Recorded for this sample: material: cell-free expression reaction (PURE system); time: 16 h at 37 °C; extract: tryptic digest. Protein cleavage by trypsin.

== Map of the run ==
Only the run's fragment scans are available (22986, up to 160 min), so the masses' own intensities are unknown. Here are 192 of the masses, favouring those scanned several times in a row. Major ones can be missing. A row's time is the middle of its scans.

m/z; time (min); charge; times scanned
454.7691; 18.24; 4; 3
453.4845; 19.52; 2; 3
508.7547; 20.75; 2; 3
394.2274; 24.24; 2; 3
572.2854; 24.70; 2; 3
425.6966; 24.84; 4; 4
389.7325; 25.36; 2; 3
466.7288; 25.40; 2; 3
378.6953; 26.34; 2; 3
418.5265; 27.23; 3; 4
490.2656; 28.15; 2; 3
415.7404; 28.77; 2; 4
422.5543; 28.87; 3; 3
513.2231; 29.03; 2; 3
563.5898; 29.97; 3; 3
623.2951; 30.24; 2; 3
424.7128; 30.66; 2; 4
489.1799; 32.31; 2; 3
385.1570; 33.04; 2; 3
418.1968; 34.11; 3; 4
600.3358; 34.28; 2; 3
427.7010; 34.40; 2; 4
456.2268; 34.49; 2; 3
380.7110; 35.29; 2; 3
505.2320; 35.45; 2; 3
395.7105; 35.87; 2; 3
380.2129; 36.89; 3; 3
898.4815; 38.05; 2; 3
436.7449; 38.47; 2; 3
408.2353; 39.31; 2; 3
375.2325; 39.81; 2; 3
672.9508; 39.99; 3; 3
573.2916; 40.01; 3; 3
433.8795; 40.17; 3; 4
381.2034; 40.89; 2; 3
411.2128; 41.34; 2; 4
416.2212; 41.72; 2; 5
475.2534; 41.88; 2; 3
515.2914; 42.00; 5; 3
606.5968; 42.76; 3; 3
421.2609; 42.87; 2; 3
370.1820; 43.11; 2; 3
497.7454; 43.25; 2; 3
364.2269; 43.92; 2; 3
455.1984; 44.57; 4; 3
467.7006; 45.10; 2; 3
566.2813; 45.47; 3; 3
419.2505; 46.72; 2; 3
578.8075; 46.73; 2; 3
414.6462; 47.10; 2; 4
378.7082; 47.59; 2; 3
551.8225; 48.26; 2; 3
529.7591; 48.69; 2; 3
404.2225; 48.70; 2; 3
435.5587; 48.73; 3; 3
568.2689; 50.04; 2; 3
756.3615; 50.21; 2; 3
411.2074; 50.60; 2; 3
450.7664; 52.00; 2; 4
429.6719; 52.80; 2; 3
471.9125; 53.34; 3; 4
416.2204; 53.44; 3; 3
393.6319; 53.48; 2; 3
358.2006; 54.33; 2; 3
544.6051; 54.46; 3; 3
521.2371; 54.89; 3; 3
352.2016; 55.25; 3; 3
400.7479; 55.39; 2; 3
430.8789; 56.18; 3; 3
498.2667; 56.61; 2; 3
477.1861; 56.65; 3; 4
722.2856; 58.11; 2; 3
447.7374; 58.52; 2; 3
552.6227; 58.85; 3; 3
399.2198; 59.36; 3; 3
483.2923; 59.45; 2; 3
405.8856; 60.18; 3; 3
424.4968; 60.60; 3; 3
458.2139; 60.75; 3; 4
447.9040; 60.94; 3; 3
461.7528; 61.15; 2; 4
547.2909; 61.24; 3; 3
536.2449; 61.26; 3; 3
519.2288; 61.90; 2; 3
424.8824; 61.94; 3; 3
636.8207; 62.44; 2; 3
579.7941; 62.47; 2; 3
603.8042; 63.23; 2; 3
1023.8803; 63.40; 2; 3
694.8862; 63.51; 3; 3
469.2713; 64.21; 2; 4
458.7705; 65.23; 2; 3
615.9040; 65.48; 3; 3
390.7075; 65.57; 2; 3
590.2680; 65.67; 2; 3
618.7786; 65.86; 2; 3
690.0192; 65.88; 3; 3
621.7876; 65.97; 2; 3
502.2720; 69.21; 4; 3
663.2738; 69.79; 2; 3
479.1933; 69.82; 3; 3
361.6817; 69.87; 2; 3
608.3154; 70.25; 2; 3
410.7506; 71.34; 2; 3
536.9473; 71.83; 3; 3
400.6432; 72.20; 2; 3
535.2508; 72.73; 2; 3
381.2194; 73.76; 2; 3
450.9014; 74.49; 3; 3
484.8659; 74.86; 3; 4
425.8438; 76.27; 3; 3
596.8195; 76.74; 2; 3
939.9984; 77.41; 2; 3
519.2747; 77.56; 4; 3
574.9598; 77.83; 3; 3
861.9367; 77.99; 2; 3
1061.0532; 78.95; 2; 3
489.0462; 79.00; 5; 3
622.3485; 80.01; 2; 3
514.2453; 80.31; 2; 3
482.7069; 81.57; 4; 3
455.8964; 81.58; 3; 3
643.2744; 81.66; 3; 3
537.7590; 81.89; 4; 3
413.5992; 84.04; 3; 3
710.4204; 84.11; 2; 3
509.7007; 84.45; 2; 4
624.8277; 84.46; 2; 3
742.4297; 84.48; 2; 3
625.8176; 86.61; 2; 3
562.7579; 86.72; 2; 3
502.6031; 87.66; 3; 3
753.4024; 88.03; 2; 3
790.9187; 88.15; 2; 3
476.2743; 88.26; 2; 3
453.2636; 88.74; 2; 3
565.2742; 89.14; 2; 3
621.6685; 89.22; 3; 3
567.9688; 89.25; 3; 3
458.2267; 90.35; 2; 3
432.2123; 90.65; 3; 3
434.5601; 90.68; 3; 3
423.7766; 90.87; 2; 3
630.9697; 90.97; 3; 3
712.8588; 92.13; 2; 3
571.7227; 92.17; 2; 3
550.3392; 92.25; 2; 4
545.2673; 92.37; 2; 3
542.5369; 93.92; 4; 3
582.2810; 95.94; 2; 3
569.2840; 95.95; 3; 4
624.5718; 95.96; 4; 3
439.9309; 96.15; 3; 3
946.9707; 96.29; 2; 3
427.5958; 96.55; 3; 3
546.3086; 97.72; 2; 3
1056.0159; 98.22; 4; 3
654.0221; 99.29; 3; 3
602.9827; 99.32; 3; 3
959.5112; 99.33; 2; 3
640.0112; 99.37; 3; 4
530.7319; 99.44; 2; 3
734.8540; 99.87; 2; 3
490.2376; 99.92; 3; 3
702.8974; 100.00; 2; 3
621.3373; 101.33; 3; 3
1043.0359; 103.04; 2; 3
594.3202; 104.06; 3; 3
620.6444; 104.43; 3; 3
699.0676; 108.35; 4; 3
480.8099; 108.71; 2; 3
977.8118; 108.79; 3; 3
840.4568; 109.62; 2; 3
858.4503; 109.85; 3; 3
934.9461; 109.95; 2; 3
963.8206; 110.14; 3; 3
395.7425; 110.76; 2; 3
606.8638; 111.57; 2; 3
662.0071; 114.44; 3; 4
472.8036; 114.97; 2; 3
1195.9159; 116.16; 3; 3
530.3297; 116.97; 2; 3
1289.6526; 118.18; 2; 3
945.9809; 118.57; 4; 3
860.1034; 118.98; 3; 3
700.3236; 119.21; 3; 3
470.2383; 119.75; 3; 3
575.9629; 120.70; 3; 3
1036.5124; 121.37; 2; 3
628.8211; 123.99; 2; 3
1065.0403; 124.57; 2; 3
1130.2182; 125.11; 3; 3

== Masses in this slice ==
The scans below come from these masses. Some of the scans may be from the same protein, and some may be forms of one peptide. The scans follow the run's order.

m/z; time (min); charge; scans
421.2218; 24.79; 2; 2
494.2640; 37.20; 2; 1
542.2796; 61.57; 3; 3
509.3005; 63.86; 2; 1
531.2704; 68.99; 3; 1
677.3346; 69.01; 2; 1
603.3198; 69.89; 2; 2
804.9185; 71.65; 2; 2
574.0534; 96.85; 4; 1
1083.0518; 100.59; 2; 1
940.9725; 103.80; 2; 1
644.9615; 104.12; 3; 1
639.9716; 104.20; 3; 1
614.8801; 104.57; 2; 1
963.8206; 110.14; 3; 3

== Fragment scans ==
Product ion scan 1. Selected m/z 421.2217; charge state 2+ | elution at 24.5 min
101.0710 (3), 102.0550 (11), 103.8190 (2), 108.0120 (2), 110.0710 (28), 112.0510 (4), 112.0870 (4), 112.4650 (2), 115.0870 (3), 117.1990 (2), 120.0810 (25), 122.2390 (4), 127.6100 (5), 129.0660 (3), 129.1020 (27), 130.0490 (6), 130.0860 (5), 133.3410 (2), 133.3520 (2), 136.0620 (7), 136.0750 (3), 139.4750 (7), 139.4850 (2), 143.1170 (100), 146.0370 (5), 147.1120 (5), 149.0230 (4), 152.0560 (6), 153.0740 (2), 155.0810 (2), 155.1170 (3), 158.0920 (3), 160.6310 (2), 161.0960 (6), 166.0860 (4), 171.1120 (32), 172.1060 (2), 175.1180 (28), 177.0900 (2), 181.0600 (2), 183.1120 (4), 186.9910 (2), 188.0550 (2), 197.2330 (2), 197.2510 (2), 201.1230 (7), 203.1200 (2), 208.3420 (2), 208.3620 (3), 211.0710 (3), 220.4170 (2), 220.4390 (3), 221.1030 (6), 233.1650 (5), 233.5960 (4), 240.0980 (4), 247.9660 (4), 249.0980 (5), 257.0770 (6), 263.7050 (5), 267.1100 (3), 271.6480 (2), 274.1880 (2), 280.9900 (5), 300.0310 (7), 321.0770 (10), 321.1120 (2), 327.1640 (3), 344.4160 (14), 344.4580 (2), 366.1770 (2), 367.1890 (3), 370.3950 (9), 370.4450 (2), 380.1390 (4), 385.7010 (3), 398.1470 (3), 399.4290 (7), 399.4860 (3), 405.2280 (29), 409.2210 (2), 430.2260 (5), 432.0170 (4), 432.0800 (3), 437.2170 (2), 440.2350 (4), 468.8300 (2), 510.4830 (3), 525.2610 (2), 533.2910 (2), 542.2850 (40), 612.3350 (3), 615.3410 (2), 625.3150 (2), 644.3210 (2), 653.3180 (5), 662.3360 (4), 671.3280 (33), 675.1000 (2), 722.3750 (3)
Candidate: AVEHMVR, 99%
Protein: Cell division protein FtsZ (ftsZ, P0A9A8, Escherichia coli)
Ions assigned: 143.1170 a2 | 542.2850 y4 | 671.3280 y5 | 171.1120 b2 | 405.2280 y3 | 110.0710 immonium H | 175.1180 y1 | 102.0550 immonium E | 249.0980 int(EH-H2O) | 653.3180 y5-H2O | 380.1390 int(EHM-H2O) | 112.0870 immonium R-NH3 | 267.1100 int(EH) | 158.0920 y1-NH3 | 398.1470 int(EHM) | 327.1640 y5-H2O 2+ | 385.7010 y6 2+ | 437.2170 b4 | 366.1770 int(VEH) | 409.2210 a4 | 274.1880 y2 | 271.6480 y4 2+ | 525.2610 y4-NH3

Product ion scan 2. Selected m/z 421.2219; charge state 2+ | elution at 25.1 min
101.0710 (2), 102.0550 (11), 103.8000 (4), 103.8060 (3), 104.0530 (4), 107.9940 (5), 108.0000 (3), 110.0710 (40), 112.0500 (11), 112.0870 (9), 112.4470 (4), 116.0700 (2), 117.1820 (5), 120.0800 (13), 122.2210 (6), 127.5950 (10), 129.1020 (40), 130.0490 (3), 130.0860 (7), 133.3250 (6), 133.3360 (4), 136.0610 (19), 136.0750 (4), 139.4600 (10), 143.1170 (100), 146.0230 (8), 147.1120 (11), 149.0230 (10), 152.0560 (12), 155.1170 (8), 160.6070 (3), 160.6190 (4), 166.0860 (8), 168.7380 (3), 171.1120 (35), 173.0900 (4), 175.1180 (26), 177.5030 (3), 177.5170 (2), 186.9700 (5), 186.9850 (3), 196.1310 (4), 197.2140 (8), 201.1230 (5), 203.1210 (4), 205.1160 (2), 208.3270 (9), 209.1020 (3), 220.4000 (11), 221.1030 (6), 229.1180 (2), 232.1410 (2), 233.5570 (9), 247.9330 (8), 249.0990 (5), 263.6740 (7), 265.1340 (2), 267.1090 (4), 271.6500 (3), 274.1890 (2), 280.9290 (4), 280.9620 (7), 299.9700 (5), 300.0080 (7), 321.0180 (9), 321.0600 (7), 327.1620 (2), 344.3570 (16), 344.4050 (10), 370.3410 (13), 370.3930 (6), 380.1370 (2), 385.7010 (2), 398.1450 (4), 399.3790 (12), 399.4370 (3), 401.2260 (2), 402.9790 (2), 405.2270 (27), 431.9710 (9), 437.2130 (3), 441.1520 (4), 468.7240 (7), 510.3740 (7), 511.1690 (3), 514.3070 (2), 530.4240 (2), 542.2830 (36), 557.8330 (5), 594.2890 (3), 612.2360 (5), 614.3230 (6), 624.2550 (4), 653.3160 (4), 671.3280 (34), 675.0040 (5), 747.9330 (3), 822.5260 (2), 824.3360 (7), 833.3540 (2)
Same precursor as scan 1. Recurring here: that scan's b4, y1, y2, y3, y4, y4 2+, y5 and y6 2+.
Candidate: AVEHMVR, 99%
Protein: Cell division protein FtsZ (ftsZ, P0A9A8, Escherichia coli)
Ions assigned: 143.1170 a2 | 110.0710 immonium H | 542.2830 y4 | 171.1120 b2 | 671.3280 y5 | 405.2270 y3 | 175.1180 y1 | 102.0550 immonium E | 112.0870 immonium R-NH3 | 104.0530 immonium M | 653.3160 y5-H2O | 398.1450 int(EHM) | 437.2130 b4 | 271.6500 y4 2+ | 327.1620 y5-H2O 2+ | 380.1370 int(EHM-H2O) | 274.1890 y2 | 385.7010 y6 2+

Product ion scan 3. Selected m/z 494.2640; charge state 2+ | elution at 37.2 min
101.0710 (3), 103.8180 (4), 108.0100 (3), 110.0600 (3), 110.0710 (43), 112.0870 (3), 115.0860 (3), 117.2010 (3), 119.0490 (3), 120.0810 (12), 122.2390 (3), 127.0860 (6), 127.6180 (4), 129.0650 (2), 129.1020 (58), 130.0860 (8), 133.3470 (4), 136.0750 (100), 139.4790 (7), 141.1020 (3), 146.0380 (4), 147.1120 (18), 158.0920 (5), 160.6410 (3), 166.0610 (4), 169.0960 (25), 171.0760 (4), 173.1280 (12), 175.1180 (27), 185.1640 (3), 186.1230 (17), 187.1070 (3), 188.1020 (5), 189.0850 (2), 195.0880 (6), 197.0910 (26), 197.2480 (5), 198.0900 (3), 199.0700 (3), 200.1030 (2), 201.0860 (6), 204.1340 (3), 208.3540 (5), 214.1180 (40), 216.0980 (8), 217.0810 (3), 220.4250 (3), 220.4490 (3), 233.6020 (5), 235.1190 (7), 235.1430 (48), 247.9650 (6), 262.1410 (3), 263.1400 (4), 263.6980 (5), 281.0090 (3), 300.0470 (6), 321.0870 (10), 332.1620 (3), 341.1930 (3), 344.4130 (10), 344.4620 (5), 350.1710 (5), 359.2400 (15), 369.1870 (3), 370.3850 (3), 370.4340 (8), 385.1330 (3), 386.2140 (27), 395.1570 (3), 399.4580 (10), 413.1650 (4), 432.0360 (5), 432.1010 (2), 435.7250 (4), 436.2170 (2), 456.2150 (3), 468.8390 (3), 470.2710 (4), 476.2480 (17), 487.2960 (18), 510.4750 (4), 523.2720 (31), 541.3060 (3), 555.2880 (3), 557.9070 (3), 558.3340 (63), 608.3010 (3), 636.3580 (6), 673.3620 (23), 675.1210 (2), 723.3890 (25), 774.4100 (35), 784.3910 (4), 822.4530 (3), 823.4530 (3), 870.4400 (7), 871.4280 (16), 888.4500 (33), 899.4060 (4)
Candidate: VNTDAQALR, 99%
Protein: Cell division protein FtsZ (ftsZ, P0A9A8, Escherichia coli)
Ions assigned: 558.3340 y5 | 214.1180 b2 | 774.4100 y7 | 888.4500 y8 | 175.1180 y1 | 197.0910 b2-NH3 | 673.3620 y6 | 487.2960 y4 | 186.1230 a2 | 871.4280 y8-NH3 | 359.2400 y3 | 870.4400 y8-H2O | 158.0920 y1-NH3 | 435.7250 y8-H2O 2+ | 413.1650 b4-NH3 | 470.2710 y4-NH3 | 101.0710 immonium Q | 112.0870 immonium R-NH3 | 541.3060 y5-NH3 | 436.2170 y8-NH3 2+

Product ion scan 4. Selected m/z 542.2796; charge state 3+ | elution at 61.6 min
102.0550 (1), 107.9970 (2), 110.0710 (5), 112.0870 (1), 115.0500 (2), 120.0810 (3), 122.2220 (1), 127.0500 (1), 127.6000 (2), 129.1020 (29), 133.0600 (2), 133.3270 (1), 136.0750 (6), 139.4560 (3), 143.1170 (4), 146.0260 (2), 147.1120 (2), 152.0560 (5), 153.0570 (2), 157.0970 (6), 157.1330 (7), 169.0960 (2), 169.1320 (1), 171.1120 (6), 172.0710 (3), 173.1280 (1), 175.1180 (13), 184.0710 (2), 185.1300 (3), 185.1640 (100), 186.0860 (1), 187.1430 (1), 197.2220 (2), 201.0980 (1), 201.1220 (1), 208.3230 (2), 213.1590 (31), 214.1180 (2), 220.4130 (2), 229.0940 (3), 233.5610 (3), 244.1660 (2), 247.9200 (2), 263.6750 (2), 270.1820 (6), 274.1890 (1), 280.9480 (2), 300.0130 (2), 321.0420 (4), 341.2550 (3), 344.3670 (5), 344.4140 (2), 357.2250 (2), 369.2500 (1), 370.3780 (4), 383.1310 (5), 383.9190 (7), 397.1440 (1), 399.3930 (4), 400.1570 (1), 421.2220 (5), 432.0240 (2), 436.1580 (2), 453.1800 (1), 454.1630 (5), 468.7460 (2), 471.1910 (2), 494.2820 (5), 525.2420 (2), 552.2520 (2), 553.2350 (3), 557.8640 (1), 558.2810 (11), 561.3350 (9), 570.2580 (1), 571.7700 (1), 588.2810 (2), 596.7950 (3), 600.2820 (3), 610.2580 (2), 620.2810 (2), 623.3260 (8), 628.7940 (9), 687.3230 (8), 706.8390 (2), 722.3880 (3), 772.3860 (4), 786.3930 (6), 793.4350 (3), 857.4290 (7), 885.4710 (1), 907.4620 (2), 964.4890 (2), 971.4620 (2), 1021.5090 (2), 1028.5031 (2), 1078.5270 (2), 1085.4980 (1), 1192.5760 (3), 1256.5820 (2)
Candidate: VIGVGGGGGNAVEHM[Oxidation]VR, 99%
Protein: Cell division protein FtsZ (ftsZ, P0A9A8, Escherichia coli)
Ions assigned: 185.1640 a2 | 213.1590 b2 | 129.1020 int(GV-CO) | 175.1180 y1 | 558.2810 y4 | 628.7940 y13 2+ | 687.3230 y5 | 623.3260 y5-CH4SO | 857.4290 y7 | 157.0970 int(GV) | 270.1820 b3 | 786.3930 y6 | 171.1120 int(IG) | 110.0710 immonium H | 494.2820 y4-CH4SO | 421.2220 y3 | 143.1170 int(IG-CO) | 596.7950 y13-CH4SO 2+ | 1192.5760 y13-CH4SO | 600.2820 y12 2+ | 229.0940 int(GGN) | 341.2550 a4 | 793.4350 y7-CH4SO | 172.0710 int(GN) | 214.1180 int(GVG) | 1028.5031 y9 | 964.4890 y9-CH4SO | 1256.5820 y13 | 706.8390 y15 2+ | 357.2250 y3-CH4SO | 971.4620 y8 | 115.0500 int(GG) | 620.2810 y13-NH3 2+ | 112.0870 immonium R-NH3 | 571.7700 y11 2+ | 102.0550 immonium E | 186.0860 int(NA) | 274.1890 y2 | 369.2500 b4

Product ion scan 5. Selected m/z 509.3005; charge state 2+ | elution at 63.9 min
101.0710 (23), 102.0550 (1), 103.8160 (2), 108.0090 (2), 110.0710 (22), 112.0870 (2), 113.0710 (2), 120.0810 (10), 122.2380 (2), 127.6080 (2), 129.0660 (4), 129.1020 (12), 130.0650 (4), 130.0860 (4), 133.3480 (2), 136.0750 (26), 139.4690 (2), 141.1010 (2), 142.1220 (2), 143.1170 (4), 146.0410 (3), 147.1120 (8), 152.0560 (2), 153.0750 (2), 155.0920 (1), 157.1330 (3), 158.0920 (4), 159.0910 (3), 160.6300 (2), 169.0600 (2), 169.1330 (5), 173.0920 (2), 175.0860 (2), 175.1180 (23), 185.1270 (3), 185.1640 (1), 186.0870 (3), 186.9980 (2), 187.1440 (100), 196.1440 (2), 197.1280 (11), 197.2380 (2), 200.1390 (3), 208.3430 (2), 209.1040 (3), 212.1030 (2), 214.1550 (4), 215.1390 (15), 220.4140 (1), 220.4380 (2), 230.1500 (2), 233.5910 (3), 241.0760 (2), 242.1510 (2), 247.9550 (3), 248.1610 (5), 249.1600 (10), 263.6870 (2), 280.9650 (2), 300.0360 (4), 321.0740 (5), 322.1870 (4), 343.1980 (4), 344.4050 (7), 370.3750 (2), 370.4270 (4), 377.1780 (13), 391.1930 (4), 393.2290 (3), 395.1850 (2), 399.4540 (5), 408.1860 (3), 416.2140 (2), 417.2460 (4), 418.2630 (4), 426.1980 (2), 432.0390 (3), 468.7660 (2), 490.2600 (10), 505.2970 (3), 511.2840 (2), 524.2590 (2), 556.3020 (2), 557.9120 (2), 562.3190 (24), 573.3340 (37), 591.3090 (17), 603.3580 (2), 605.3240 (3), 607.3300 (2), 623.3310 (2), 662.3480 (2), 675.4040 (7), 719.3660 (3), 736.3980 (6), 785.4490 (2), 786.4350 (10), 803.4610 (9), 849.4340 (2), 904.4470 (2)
Candidate: TIQIGSGITK, 99%
Protein: Cell division protein FtsZ (ftsZ, P0A9A8, Escherichia coli)
Ions assigned: 187.1440 a2 | 562.3190 y6 | 101.0710 immonium Q | 215.1390 b2 | 129.1020 y1-H2O | 197.1280 b2-H2O | 786.4350 y8-NH3 | 803.4610 y8 | 147.1120 y1 | 675.4040 y7 | 248.1610 y2 | 130.0860 y1-NH3 | 343.1980 b3 | 418.2630 y4 | 393.2290 y8-H2O 2+ | 505.2970 y5 | 785.4490 y8-H2O | 230.1500 y2-H2O

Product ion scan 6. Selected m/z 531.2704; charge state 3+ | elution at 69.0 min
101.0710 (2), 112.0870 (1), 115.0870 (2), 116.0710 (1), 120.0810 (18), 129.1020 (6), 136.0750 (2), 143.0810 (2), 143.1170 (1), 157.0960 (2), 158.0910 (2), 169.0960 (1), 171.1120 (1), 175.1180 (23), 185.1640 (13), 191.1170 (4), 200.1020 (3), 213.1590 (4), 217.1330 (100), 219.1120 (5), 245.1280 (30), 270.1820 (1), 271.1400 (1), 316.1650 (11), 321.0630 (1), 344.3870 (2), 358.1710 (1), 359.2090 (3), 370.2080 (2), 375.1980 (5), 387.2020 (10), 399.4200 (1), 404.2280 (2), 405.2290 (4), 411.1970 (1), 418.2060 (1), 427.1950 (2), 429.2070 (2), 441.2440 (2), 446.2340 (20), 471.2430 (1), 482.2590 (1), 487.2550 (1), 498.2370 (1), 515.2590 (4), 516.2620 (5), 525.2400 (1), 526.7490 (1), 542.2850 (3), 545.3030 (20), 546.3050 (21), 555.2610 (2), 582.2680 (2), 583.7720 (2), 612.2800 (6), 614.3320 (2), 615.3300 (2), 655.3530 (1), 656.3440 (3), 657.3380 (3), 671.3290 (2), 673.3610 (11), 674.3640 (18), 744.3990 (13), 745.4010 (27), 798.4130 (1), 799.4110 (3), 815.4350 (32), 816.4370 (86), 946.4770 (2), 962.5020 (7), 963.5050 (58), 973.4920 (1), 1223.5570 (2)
Candidate: VIGVGGGGGN[Ammonia-loss]AVEHMVR, 35%
Protein: Cell division protein FtsZ (ftsZ, P0A9A8, Escherichia coli), if the peptide is right
Ions assigned: 175.1180 y1 | 185.1640 a2 | 612.2800 y13 2+ | 405.2290 y3 | 213.1590 b2 | 542.2850 y4 | 671.3290 y5 | 158.0910 y1-NH3 | 583.7720 y12 2+ | 555.2610 y11 2+ | 1223.5570 y13 | 498.2370 y9 2+ | 526.7490 y10 2+ | 112.0870 immonium R-NH3 | 270.1820 b3

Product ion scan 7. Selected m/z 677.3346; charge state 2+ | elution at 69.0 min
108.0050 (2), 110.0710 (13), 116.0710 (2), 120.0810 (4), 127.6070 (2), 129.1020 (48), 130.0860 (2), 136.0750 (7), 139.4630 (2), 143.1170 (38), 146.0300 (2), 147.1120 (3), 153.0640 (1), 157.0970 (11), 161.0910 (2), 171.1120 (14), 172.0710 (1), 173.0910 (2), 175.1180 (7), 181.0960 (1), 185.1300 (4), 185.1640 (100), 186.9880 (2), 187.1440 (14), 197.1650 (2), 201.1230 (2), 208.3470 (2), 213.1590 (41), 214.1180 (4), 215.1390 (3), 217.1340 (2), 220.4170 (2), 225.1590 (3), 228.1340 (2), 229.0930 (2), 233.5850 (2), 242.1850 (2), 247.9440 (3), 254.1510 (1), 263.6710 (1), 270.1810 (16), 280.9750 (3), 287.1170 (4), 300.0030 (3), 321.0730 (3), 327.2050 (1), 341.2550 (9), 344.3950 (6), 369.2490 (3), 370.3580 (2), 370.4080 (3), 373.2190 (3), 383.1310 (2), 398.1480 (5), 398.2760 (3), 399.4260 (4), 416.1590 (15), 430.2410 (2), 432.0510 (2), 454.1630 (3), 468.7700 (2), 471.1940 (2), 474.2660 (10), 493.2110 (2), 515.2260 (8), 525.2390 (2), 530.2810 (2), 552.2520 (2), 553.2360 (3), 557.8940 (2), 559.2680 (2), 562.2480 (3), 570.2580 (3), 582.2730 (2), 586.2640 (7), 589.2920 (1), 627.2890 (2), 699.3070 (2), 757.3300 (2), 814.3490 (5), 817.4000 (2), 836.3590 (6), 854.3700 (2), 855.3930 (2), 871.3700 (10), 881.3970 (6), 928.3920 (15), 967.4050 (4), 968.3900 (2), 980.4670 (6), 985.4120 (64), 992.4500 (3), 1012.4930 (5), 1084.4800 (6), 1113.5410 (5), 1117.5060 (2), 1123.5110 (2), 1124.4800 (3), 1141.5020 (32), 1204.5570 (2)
Against scan 4, the neutral mass is about 271.16 Da lighter. Shared peaks include scan 4's b2, b3 and b4. Shifted by that mass: scan 4's y4 to 287.1170 (y2 here), y5 to 416.1590 (y3 here), y6 to 515.2260 (y4 here), y7 to 586.2640 (y5 here), y9 to 757.3300 (y7 here).
Candidate: VIGVGGGGGNAVEHM, 99%
Protein: Cell division protein FtsZ (ftsZ, P0A9A8, Escherichia coli)
Ions assigned: 185.1640 a2 | 985.4120 y11 | 129.1020 int(GV-CO) | 213.1590 b2 | 143.1170 int(IG-CO) | 1141.5020 y13 | 270.1810 b3 | 928.3920 y10 | 416.1590 y3 | 171.1120 int(IG) | 110.0710 immonium H | 157.0970 int(GV) | 871.3700 y9 | 341.2550 a4 | 515.2260 y4 | 586.2640 y5 | 1084.4800 y12 | 398.1480 y3-H2O | 814.3490 y8 | 967.4050 y11-H2O | 287.1170 y2 | 214.1180 int(GVG) | 369.2490 b4 | 1124.4800 y13-NH3 | 562.2480 y13-H2O 2+ | 968.3900 y11-NH3 | 242.1850 a3 | 757.3300 y7 | 229.0930 int(GGN) | 493.2110 y11 2+ | 172.0710 int(GN)

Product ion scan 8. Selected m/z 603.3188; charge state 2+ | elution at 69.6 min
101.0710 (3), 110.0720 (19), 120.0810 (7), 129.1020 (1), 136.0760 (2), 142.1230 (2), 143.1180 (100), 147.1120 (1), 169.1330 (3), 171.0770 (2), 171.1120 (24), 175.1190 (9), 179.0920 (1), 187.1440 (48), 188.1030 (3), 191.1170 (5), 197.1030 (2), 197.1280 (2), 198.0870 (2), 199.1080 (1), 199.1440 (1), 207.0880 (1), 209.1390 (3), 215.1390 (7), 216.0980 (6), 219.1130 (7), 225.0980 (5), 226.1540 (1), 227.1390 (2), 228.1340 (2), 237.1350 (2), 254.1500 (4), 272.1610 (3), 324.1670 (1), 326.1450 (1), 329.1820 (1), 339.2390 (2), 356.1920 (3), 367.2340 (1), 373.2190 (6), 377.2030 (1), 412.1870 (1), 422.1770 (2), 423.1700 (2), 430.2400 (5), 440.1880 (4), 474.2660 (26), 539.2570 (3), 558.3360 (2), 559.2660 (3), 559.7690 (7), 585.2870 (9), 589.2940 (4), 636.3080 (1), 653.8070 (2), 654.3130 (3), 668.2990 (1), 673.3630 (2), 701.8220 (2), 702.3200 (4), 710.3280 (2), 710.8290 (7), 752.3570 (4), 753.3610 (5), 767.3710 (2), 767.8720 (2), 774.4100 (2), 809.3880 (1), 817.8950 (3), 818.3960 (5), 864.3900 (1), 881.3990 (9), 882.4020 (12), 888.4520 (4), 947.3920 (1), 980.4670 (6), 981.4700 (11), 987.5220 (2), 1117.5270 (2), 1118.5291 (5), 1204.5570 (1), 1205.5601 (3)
Relative to scan 3, the neutral mass is about 218.11 Da heavier. The peaks in common include scan 3's y1, y5, y6, y7 and y8.
Candidate: FAVNTDAQALR, 80%
Protein: Cell division protein FtsZ (ftsZ, P0A9A8, Escherichia coli), if the peptide is right
Ions assigned: 175.1190 y1 | 120.0810 immonium F | 219.1130 b2 | 191.1170 a2 | 888.4520 y8 | 101.0710 immonium Q | 558.3360 y5 | 987.5220 y9 | 774.4100 y7 | 673.3630 y6

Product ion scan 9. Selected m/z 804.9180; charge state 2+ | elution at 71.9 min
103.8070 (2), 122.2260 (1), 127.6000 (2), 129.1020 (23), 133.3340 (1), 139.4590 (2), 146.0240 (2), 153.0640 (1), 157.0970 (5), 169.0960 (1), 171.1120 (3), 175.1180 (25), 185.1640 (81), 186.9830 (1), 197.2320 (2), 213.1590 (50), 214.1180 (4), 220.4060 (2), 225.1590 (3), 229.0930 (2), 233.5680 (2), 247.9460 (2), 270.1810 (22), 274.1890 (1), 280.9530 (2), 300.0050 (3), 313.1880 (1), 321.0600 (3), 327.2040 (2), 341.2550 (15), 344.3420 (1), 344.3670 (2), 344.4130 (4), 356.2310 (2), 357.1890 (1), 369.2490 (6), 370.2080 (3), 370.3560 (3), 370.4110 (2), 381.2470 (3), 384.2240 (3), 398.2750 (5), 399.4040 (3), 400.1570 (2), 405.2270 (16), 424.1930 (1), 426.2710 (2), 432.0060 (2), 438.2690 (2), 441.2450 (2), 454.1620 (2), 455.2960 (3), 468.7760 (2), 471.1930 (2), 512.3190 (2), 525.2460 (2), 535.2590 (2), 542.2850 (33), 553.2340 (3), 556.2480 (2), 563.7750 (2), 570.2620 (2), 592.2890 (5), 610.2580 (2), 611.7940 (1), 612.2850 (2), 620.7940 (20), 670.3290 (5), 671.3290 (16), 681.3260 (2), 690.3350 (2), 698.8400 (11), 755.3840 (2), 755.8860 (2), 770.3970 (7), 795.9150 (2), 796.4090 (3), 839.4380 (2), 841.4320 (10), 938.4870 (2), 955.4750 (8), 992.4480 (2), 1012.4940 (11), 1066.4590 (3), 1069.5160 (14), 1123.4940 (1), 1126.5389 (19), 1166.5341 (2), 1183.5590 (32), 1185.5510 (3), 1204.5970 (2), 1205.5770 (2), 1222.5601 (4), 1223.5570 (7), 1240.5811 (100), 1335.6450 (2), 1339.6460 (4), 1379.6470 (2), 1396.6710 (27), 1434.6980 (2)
Against scan 4, the neutral mass is about 16.00 Da lighter. Recurring here: that scan's b2, b3, b4, y1 and y2. Shifted by that mass: scan 4's y3 to 405.2270, y4 to 542.2850, y5 to 671.3290, y6 to 770.3970, y7 to 841.4320.
Candidate: VIGVGGGGGNAVEHMVR, 99%
Protein: Cell division protein FtsZ (ftsZ, P0A9A8, Escherichia coli)
Ions assigned: 1240.5811 y13 | 185.1640 a2 | 213.1590 b2 | 542.2850 y4 | 1183.5590 y12 | 1396.6710 y15 | 175.1180 y1 | 129.1020 int(GV-CO) | 270.1810 b3 | 620.7940 y13 2+ | 1126.5389 y11 | 405.2270 y3 | 671.3290 y5 | 341.2550 a4 | 1069.5160 y10 | 698.8400 y15 2+ | 1012.4940 y9 | 841.4320 y7 | 955.4750 y8 | 770.3970 y6 | 1223.5570 y13-NH3 | 369.2490 b4 | 670.3290 y14 2+ | 157.0970 int(GV) | 398.2750 a5 | 592.2890 y12 2+ | 214.1180 int(GVG) | 1222.5601 y13-H2O | 1339.6460 y14 | 171.1120 int(IG) | 796.4090 precursor-NH3 2+ | 612.2850 y13-NH3 2+ | 1204.5970 b14 | 426.2710 b5 | 563.7750 y11 2+ | 755.8860 y16 2+ isotope | 839.4380 b11 | 755.3840 y16 2+ | 229.0930 int(GGN) | 1166.5341 y12-NH3 | 1434.6980 b16 | 1379.6470 y15-NH3 | 327.2040 int(IGVG) | 690.3350 y15-NH3 2+ | 795.9150 precursor-H2O 2+ | 1335.6450 b15 | 535.2590 y10 2+ | 274.1890 y2 | 611.7940 y13-H2O 2+

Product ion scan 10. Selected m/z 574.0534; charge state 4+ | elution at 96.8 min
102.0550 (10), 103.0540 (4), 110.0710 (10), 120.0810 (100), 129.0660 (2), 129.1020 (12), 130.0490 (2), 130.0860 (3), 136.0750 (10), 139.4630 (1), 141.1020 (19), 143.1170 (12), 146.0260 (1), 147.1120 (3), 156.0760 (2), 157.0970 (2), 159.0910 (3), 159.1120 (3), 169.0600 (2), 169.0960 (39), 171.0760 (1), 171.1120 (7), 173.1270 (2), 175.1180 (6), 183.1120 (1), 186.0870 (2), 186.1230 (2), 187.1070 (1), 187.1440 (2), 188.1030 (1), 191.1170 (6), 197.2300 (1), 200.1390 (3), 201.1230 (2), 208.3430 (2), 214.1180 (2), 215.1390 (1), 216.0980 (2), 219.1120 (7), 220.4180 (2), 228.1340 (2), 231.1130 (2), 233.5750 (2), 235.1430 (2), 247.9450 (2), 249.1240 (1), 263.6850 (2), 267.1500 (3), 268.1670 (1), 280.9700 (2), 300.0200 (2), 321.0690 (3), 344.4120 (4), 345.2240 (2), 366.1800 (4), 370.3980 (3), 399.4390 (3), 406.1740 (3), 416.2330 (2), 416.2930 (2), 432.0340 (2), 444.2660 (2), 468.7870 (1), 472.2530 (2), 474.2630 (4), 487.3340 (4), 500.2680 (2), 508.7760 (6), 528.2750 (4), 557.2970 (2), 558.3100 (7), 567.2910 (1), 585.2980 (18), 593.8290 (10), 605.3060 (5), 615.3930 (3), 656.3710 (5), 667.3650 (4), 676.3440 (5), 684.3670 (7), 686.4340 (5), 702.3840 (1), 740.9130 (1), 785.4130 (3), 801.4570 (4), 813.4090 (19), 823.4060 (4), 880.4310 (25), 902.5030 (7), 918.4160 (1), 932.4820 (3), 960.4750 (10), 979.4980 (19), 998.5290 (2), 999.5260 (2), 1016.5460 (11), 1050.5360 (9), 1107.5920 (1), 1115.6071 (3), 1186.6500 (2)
Candidate: ERIEGVEFFAVNTDAQALRK, 99%
Protein: Cell division protein FtsZ (ftsZ, P0A9A8, Escherichia coli)
Ions assigned: 120.0810 immonium F | 813.4090 b7 | 585.2980 b5 | 129.1020 y1-H2O | 143.1170 int(AV-CO) | 1016.5460 y9 | 960.4750 b8 | 593.8290 y11 2+ | 102.0550 a1 | 684.3670 b6 | 219.1120 int(FA) | 171.1120 int(AV) | 902.5030 y8 | 558.3100 y10 2+ | 508.7760 y9 2+ | 191.1170 b3-H2O 2+ | 656.3710 a6 | 686.4340 y6 | 801.4570 y7 | 528.2750 b4 | 487.3340 y4 | 667.3650 y12 2+ | 366.1800 int(FFA) | 130.0860 y1-NH3 | 932.4820 a8 | 147.1120 y1 | 200.1390 y3-NH3 2+ | 1115.6071 y10 | 785.4130 a7 | 615.3930 y5 | 216.0980 int(NT) | 999.5260 y9-NH3 | 1186.6500 y11 | 500.2680 y9-NH3 2+ | 157.0970 int(GV) | 214.1180 int(VN) | 998.5290 y9-H2O | 416.2930 y3 | 186.1230 int(VN-CO) | 567.2910 b5-H2O | 188.1030 int(NT-CO)

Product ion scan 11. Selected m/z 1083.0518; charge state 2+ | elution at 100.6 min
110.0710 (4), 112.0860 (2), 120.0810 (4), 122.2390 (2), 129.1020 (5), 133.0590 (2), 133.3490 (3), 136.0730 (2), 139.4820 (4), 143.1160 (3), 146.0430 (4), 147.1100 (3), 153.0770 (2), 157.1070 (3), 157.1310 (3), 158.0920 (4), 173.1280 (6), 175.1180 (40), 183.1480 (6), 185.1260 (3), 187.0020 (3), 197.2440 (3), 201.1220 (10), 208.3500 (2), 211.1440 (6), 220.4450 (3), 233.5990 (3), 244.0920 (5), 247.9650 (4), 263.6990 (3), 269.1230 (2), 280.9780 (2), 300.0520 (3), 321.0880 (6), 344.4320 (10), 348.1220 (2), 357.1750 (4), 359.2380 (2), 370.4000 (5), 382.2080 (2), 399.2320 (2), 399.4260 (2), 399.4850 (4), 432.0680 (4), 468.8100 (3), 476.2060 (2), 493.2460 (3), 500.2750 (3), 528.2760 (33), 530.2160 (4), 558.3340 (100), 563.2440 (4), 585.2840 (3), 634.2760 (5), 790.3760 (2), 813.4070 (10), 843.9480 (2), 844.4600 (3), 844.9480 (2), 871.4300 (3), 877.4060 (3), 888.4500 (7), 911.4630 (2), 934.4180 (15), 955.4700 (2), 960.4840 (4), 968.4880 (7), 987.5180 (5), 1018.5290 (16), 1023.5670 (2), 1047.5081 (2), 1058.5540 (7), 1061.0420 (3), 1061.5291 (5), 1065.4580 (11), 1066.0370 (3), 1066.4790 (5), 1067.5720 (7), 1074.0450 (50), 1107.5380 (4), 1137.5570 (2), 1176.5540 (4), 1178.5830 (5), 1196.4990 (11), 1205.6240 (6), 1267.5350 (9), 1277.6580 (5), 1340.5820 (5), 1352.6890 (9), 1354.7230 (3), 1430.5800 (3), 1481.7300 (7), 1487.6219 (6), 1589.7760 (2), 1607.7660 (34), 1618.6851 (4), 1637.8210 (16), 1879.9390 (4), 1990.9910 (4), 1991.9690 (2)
Relative to scan 10, the neutral mass is about 128.10 Da lighter. Recurring here: scan 10's b4, b7 and b8. Shifted by that mass: scan 10's y4 to 359.2380 (y3 here), y6 to 558.3340 (y5 here), y9 to 888.4500 (y8 here), y10 to 987.5180 (y9 here), y11 to 1058.5540 (y10 here).
Candidate: ERIEGVEFFAVNTDAQALR, 99%
Protein: Cell division protein FtsZ (ftsZ, P0A9A8, Escherichia coli)
Ions assigned: 558.3340 y5 | 1074.0450 precursor-H2O 2+ | 175.1180 y1 | 1607.7660 b14 | 528.2760 b4 | 1637.8210 y15 | 1018.5290 y18 2+ | 813.4070 b7 | 1352.6890 y12 | 1058.5540 y10 | 888.4500 y8 | 1481.7300 y13 | 1205.6240 y11 | 987.5180 y9 | 1178.5830 b10 | 1277.6580 b11 | 158.0920 y1-NH3 | 1107.5380 b9 | 1879.9390 y17 | 960.4840 b8 | 120.0810 immonium F | 1990.9910 b18 | 871.4300 y8-NH3 | 185.1260 int(AL) | 157.1070 y1-H2O | 157.1310 int(AL-CO) | 399.2320 b3 | 359.2380 y3 | 112.0860 immonium R-NH3 | 269.1230 b2-NH3 | 382.2080 b3-NH3
Likely interfering peptide: TVMSEMGYAMMGSGVASGEDR (2+), giving 201.1220 b2 | 476.2060 y4 | 563.2440 y5 | 634.2760 y6 | 934.4180 y10 | 1065.4580 y11 | 1196.4990 y12 | 1267.5350 y13 | 1487.6219 y15

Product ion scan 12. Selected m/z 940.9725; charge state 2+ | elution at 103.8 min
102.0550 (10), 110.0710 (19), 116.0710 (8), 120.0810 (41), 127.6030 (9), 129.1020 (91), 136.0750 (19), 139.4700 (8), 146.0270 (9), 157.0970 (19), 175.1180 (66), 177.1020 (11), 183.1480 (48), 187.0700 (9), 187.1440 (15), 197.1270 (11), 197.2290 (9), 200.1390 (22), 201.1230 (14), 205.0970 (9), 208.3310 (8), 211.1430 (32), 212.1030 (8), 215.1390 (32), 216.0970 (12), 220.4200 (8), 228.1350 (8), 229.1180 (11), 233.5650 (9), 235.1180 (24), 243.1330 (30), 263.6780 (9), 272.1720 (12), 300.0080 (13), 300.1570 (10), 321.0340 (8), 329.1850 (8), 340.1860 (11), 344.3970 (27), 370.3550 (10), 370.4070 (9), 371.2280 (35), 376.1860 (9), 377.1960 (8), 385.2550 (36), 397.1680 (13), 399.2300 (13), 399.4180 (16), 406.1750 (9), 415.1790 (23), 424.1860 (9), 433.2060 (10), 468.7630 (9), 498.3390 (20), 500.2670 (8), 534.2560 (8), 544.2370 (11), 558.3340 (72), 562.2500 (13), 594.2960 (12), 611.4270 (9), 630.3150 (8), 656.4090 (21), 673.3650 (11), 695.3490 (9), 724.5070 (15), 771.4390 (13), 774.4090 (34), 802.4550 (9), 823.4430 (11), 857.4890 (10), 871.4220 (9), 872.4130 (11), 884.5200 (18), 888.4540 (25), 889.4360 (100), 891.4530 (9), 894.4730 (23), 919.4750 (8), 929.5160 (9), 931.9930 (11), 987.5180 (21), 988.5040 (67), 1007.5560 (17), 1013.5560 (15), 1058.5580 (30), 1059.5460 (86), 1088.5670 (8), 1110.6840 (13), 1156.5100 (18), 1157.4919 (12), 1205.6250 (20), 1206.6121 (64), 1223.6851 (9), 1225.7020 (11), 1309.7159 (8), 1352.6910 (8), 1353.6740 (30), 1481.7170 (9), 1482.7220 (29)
Against scan 11, this peptide measures about 284.16 Da lighter. The peaks in common include scan 11's y1 and y5. Moved by the same mass: that scan's y10 to 774.4090 (y7 here), y15 to 1353.6740 (y12 here).
Candidate: IEGVEFFAVN[Deamidated]TDAQALR, 99%
Protein: Cell division protein FtsZ (ftsZ, P0A9A8, Escherichia coli)
Ions assigned: 889.4360 y8 | 1059.5460 y10 | 558.3340 y5 | 988.5040 y9 | 175.1180 y1 | 1206.6121 y11 | 120.0810 immonium F | 371.2280 a4 | 774.4090 y7 | 215.1390 a2 | 1353.6740 y12 | 243.1330 b2 | 1482.7220 y13 | 415.1790 int(EGVE) | 399.2300 b4 | 673.3650 y6 | 872.4130 y8-NH3 | 300.1570 b3 | 433.2060 int(GVEF) | 102.0550 immonium E | 376.1860 int(VEF) | 424.1860 int(EFF) | 871.4220 y8-H2O | 406.1750 int(EFF-H2O)

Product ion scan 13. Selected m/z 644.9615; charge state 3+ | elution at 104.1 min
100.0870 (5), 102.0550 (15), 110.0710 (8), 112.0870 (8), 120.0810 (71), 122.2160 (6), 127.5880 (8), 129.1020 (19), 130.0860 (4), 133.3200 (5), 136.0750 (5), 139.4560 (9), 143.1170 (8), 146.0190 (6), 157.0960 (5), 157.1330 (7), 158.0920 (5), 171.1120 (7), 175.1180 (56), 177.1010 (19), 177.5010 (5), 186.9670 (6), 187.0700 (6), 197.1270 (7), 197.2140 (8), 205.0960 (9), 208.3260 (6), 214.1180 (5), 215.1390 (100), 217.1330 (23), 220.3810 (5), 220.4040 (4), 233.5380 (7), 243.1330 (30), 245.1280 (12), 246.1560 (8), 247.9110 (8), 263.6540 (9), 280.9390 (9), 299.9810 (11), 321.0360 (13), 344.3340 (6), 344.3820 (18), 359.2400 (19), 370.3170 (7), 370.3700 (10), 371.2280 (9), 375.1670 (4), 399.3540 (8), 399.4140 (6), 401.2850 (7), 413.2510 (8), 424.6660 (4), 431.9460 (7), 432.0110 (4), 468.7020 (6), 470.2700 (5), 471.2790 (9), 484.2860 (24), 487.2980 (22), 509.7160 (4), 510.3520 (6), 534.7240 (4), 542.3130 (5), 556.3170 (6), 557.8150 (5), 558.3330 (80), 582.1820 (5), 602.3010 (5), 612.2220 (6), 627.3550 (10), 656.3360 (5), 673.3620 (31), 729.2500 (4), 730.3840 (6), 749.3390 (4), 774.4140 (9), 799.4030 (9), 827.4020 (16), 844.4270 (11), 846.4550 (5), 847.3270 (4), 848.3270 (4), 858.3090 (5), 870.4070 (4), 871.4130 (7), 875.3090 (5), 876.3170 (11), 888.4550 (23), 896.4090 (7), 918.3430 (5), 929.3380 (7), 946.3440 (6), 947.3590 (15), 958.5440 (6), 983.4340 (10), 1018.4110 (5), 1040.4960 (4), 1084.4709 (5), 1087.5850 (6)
Relative to scan 12, this peptide measures about 51.93 Da heavier. Recurring here: that scan's b2, y1, y5, y6 and y7.
Candidate: IEGVEFFAVNTDAQALR, carrying an iron(III) ion in place of three protons (+52.911 Da) at an undetermined site, 90%
Protein: Cell division protein FtsZ (ftsZ, P0A9A8, Escherichia coli)
Ions assigned: 215.1390 a2 | 558.3330 y5 | 120.0810 immonium F | 175.1180 y1 | 673.3620 y6 | 243.1330 b2 | 888.4550 y8 | 487.2980 y4 | 129.1020 int(GV-CO) | 359.2400 y3 | 102.0550 immonium E | 774.4140 y7 | 143.1170 int(AV-CO) | 112.0870 immonium R-NH3 | 871.4130 y8-NH3 | 171.1120 int(AV) | 946.3440 b8 | 187.0700 int(EG) | 157.0960 int(GV) | 656.3360 y6-NH3 | 470.2700 y4-NH3 | 158.0920 y1-NH3 | 214.1180 int(VN) | 875.3090 b7

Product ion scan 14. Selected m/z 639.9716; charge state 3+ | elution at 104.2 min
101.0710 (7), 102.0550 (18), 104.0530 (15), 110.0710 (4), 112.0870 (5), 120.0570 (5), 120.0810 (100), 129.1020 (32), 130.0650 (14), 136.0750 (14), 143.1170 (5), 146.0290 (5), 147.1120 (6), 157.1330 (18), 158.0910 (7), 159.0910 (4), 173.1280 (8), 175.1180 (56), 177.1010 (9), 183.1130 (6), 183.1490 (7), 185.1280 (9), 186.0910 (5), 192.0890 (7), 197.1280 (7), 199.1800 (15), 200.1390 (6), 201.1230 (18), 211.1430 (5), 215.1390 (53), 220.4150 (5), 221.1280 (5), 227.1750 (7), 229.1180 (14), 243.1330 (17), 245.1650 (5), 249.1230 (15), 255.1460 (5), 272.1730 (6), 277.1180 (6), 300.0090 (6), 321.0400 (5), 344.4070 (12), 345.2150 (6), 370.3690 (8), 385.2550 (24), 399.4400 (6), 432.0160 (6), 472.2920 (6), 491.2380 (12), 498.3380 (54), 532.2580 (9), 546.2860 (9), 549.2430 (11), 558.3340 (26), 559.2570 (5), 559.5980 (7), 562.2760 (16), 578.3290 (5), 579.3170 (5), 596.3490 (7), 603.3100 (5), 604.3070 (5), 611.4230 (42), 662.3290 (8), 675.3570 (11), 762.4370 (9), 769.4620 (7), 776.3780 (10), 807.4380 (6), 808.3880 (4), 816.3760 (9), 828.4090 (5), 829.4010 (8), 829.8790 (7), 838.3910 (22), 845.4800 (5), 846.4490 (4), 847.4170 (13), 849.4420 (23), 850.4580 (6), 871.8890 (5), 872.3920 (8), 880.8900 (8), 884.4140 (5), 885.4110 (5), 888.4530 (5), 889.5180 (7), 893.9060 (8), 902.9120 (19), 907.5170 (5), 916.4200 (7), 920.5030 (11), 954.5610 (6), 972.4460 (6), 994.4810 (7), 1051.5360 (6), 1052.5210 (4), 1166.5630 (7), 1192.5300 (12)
Candidate: IEGVEFFAVNTDAQALR, carrying a calcium ion in place of two protons (+37.947 Da) at an undetermined site, 40%
Protein: Cell division protein FtsZ (ftsZ, P0A9A8, Escherichia coli), if the peptide is right
Ions assigned: 120.0810 immonium F | 175.1180 y1 | 215.1390 a2 | 558.3340 y5 | 838.3910 y15 2+ | 902.9120 y16 2+ | 102.0550 immonium E | 243.1330 b2 | 893.9060 y16-H2O 2+ | 158.0910 y1-NH3 | 101.0710 immonium Q | 829.8790 y15-NH3 2+ | 888.4530 y8 | 112.0870 immonium R-NH3 | 603.3100 y11 2+

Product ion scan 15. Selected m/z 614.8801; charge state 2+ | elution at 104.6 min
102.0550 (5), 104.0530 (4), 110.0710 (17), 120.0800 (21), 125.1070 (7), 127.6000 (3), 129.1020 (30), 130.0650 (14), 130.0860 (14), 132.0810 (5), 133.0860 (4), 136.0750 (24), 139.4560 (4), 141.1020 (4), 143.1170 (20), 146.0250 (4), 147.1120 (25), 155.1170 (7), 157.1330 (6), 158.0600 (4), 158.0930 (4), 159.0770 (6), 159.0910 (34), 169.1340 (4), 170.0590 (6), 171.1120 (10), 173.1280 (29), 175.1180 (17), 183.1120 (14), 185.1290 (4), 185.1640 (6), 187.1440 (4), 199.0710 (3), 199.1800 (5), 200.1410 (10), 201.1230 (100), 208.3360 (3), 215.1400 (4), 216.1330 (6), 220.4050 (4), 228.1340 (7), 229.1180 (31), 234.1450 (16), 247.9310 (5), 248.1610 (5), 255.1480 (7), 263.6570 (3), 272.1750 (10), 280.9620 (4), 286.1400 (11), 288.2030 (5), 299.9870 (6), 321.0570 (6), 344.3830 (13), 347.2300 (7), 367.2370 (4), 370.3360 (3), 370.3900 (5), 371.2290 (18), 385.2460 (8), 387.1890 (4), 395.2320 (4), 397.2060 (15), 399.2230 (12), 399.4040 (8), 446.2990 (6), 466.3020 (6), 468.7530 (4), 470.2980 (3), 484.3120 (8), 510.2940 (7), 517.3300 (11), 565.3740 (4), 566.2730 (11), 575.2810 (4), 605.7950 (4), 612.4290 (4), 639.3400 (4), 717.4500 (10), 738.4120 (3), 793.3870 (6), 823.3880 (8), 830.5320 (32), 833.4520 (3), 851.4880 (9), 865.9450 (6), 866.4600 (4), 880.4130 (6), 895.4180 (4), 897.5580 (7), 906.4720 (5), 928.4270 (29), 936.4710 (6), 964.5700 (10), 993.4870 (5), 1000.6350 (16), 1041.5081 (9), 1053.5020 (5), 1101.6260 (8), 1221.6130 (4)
Candidate: DLGILTVAVVTK, 99%
Protein: Cell division protein FtsZ (ftsZ, P0A9A8, Escherichia coli)
Ions assigned: 201.1230 a2 | 830.5320 y8 | 229.1180 b2 | 129.1020 y1-H2O | 147.1120 y1 | 371.2290 a4 | 1000.6350 y10 | 130.0860 y1-NH3 | 399.2230 b4 | 286.1400 b3 | 517.3300 y5 | 717.4500 y7 | 385.2460 int(GILT) | 347.2300 y3 | 446.2990 y4 | 248.1610 y2

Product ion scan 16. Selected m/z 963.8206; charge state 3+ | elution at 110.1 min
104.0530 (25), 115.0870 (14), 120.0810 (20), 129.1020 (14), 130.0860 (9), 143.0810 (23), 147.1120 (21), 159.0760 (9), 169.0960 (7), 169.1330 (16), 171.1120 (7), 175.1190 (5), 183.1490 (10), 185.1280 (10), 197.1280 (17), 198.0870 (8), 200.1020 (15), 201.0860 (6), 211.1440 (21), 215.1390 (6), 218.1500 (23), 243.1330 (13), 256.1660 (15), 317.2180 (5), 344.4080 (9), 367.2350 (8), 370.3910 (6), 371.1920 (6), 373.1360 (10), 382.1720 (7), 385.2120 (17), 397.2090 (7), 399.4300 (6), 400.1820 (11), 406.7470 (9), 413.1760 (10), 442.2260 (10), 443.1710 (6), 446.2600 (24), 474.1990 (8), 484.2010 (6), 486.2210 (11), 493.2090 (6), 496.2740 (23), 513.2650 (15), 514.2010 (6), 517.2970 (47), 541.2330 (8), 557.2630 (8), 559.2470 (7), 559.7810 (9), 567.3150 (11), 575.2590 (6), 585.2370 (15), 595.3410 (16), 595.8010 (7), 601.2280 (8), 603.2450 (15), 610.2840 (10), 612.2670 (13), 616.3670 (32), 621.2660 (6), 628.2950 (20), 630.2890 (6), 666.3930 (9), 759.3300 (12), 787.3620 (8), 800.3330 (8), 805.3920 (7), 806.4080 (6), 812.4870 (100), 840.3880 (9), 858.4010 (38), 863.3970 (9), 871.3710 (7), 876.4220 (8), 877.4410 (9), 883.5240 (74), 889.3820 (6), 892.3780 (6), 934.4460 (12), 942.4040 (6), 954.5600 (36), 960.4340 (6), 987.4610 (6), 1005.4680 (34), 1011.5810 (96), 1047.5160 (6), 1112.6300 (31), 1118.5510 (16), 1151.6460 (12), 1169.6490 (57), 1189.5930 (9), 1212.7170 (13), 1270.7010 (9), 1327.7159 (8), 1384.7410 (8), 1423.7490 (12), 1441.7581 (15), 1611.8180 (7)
Candidate: AALEGADMVFIAAGMGGGTGTGAAPVVAEVAK, 99%
Protein: Cell division protein FtsZ (ftsZ, P0A9A8, Escherichia coli)
Ions assigned: 812.4870 y8 | 1011.5810 y11 | 883.5240 y9 | 1169.6490 y13 | 517.2970 y5 | 858.4010 b9 | 954.5600 y10 | 1005.4680 b10 | 616.3670 y6 | 1112.6300 y12 | 104.0530 immonium M | 446.2600 y4 | 143.0810 b2 | 218.1500 y2 | 496.2740 int(PVVAE) | 147.1120 y1 | 120.0810 immonium F | 628.2950 b7 | 197.1280 int(PV) | 385.2120 b4 | 169.1330 int(PV-CO) | 595.3410 int(PVVAEV) | 1118.5510 b11 | 1441.7581 y17 | 513.2650 b6 | 256.1660 b3 | 200.1020 int(AAG) | 115.0870 a2 | 129.1020 y1-H2O | 243.1330 int(LE) | 1423.7490 y17-H2O | 1151.6460 y13-H2O | 759.3300 b8 | 610.2840 b7-H2O | 442.2260 b5 | 185.1280 int(AL) | 373.1360 int(EGAD) | 406.7470 y8 2+ | 1270.7010 y14 | 130.0860 y1-NH3 | 159.0760 int(GT) | 1189.5930 b12 | 840.3880 b9-H2O | 877.4410 y21-H2O 2+ | 1327.7159 y15 | 1384.7410 y16 | 367.2350 int(APVV) | 169.0960 int(AP) | 1611.8180 y19-H2O | 171.1120 int(VA) | 987.4610 b10-H2O | 371.1920 int(ALEG) | 493.2090 int(DMVF) | 215.1390 int(LE-CO) | 201.0860 int(AE) | 806.4080 y19-H2O 2+ | 317.2180 y3

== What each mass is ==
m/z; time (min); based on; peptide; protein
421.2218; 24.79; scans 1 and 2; AVEHMVR; ftsZ
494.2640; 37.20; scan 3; VNTDAQALR; ftsZ
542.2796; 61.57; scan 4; VIGVGGGGGNAVEHM[Oxidation]VR; ftsZ
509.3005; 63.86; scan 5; TIQIGSGITK; ftsZ
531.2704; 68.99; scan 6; VIGVGGGGGN[Ammonia-loss]AVEHMVR (only a guess); ftsZ, if the peptide is right
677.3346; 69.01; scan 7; VIGVGGGGGNAVEHM; ftsZ
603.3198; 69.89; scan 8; FAVNTDAQALR (uncertain); ftsZ, if the peptide is right
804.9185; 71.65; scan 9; VIGVGGGGGNAVEHMVR; ftsZ
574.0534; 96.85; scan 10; ERIEGVEFFAVNTDAQALRK; ftsZ
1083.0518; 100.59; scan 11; ERIEGVEFFAVNTDAQALR; ftsZ
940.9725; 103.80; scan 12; IEGVEFFAVN[Deamidated]TDAQALR; ftsZ
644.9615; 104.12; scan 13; IEGVEFFAVNTDAQALR, carrying an iron(III) ion in place of three protons (+52.911 Da) at an undetermined site; ftsZ
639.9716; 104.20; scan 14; IEGVEFFAVNTDAQALR plus a calcium ion in place of two protons (+37.947 Da), site not determined (only a guess); ftsZ, if the peptide is right
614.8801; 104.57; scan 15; DLGILTVAVVTK; ftsZ
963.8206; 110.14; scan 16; AALEGADMVFIAAGMGGGTGTGAAPVVAEVAK; ftsZ

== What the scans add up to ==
- Scans 1, 2, 3, 4, 5, 7, 9, 10, 11, 12, 13, 15 and 16: 10 peptides of Cell division protein FtsZ (ftsZ, P0A9A8, Escherichia coli). These scans cover residues 15-51, 57-66 and 90-133 of its 383 residues. Scans 6, 8 and 14 may belong here too.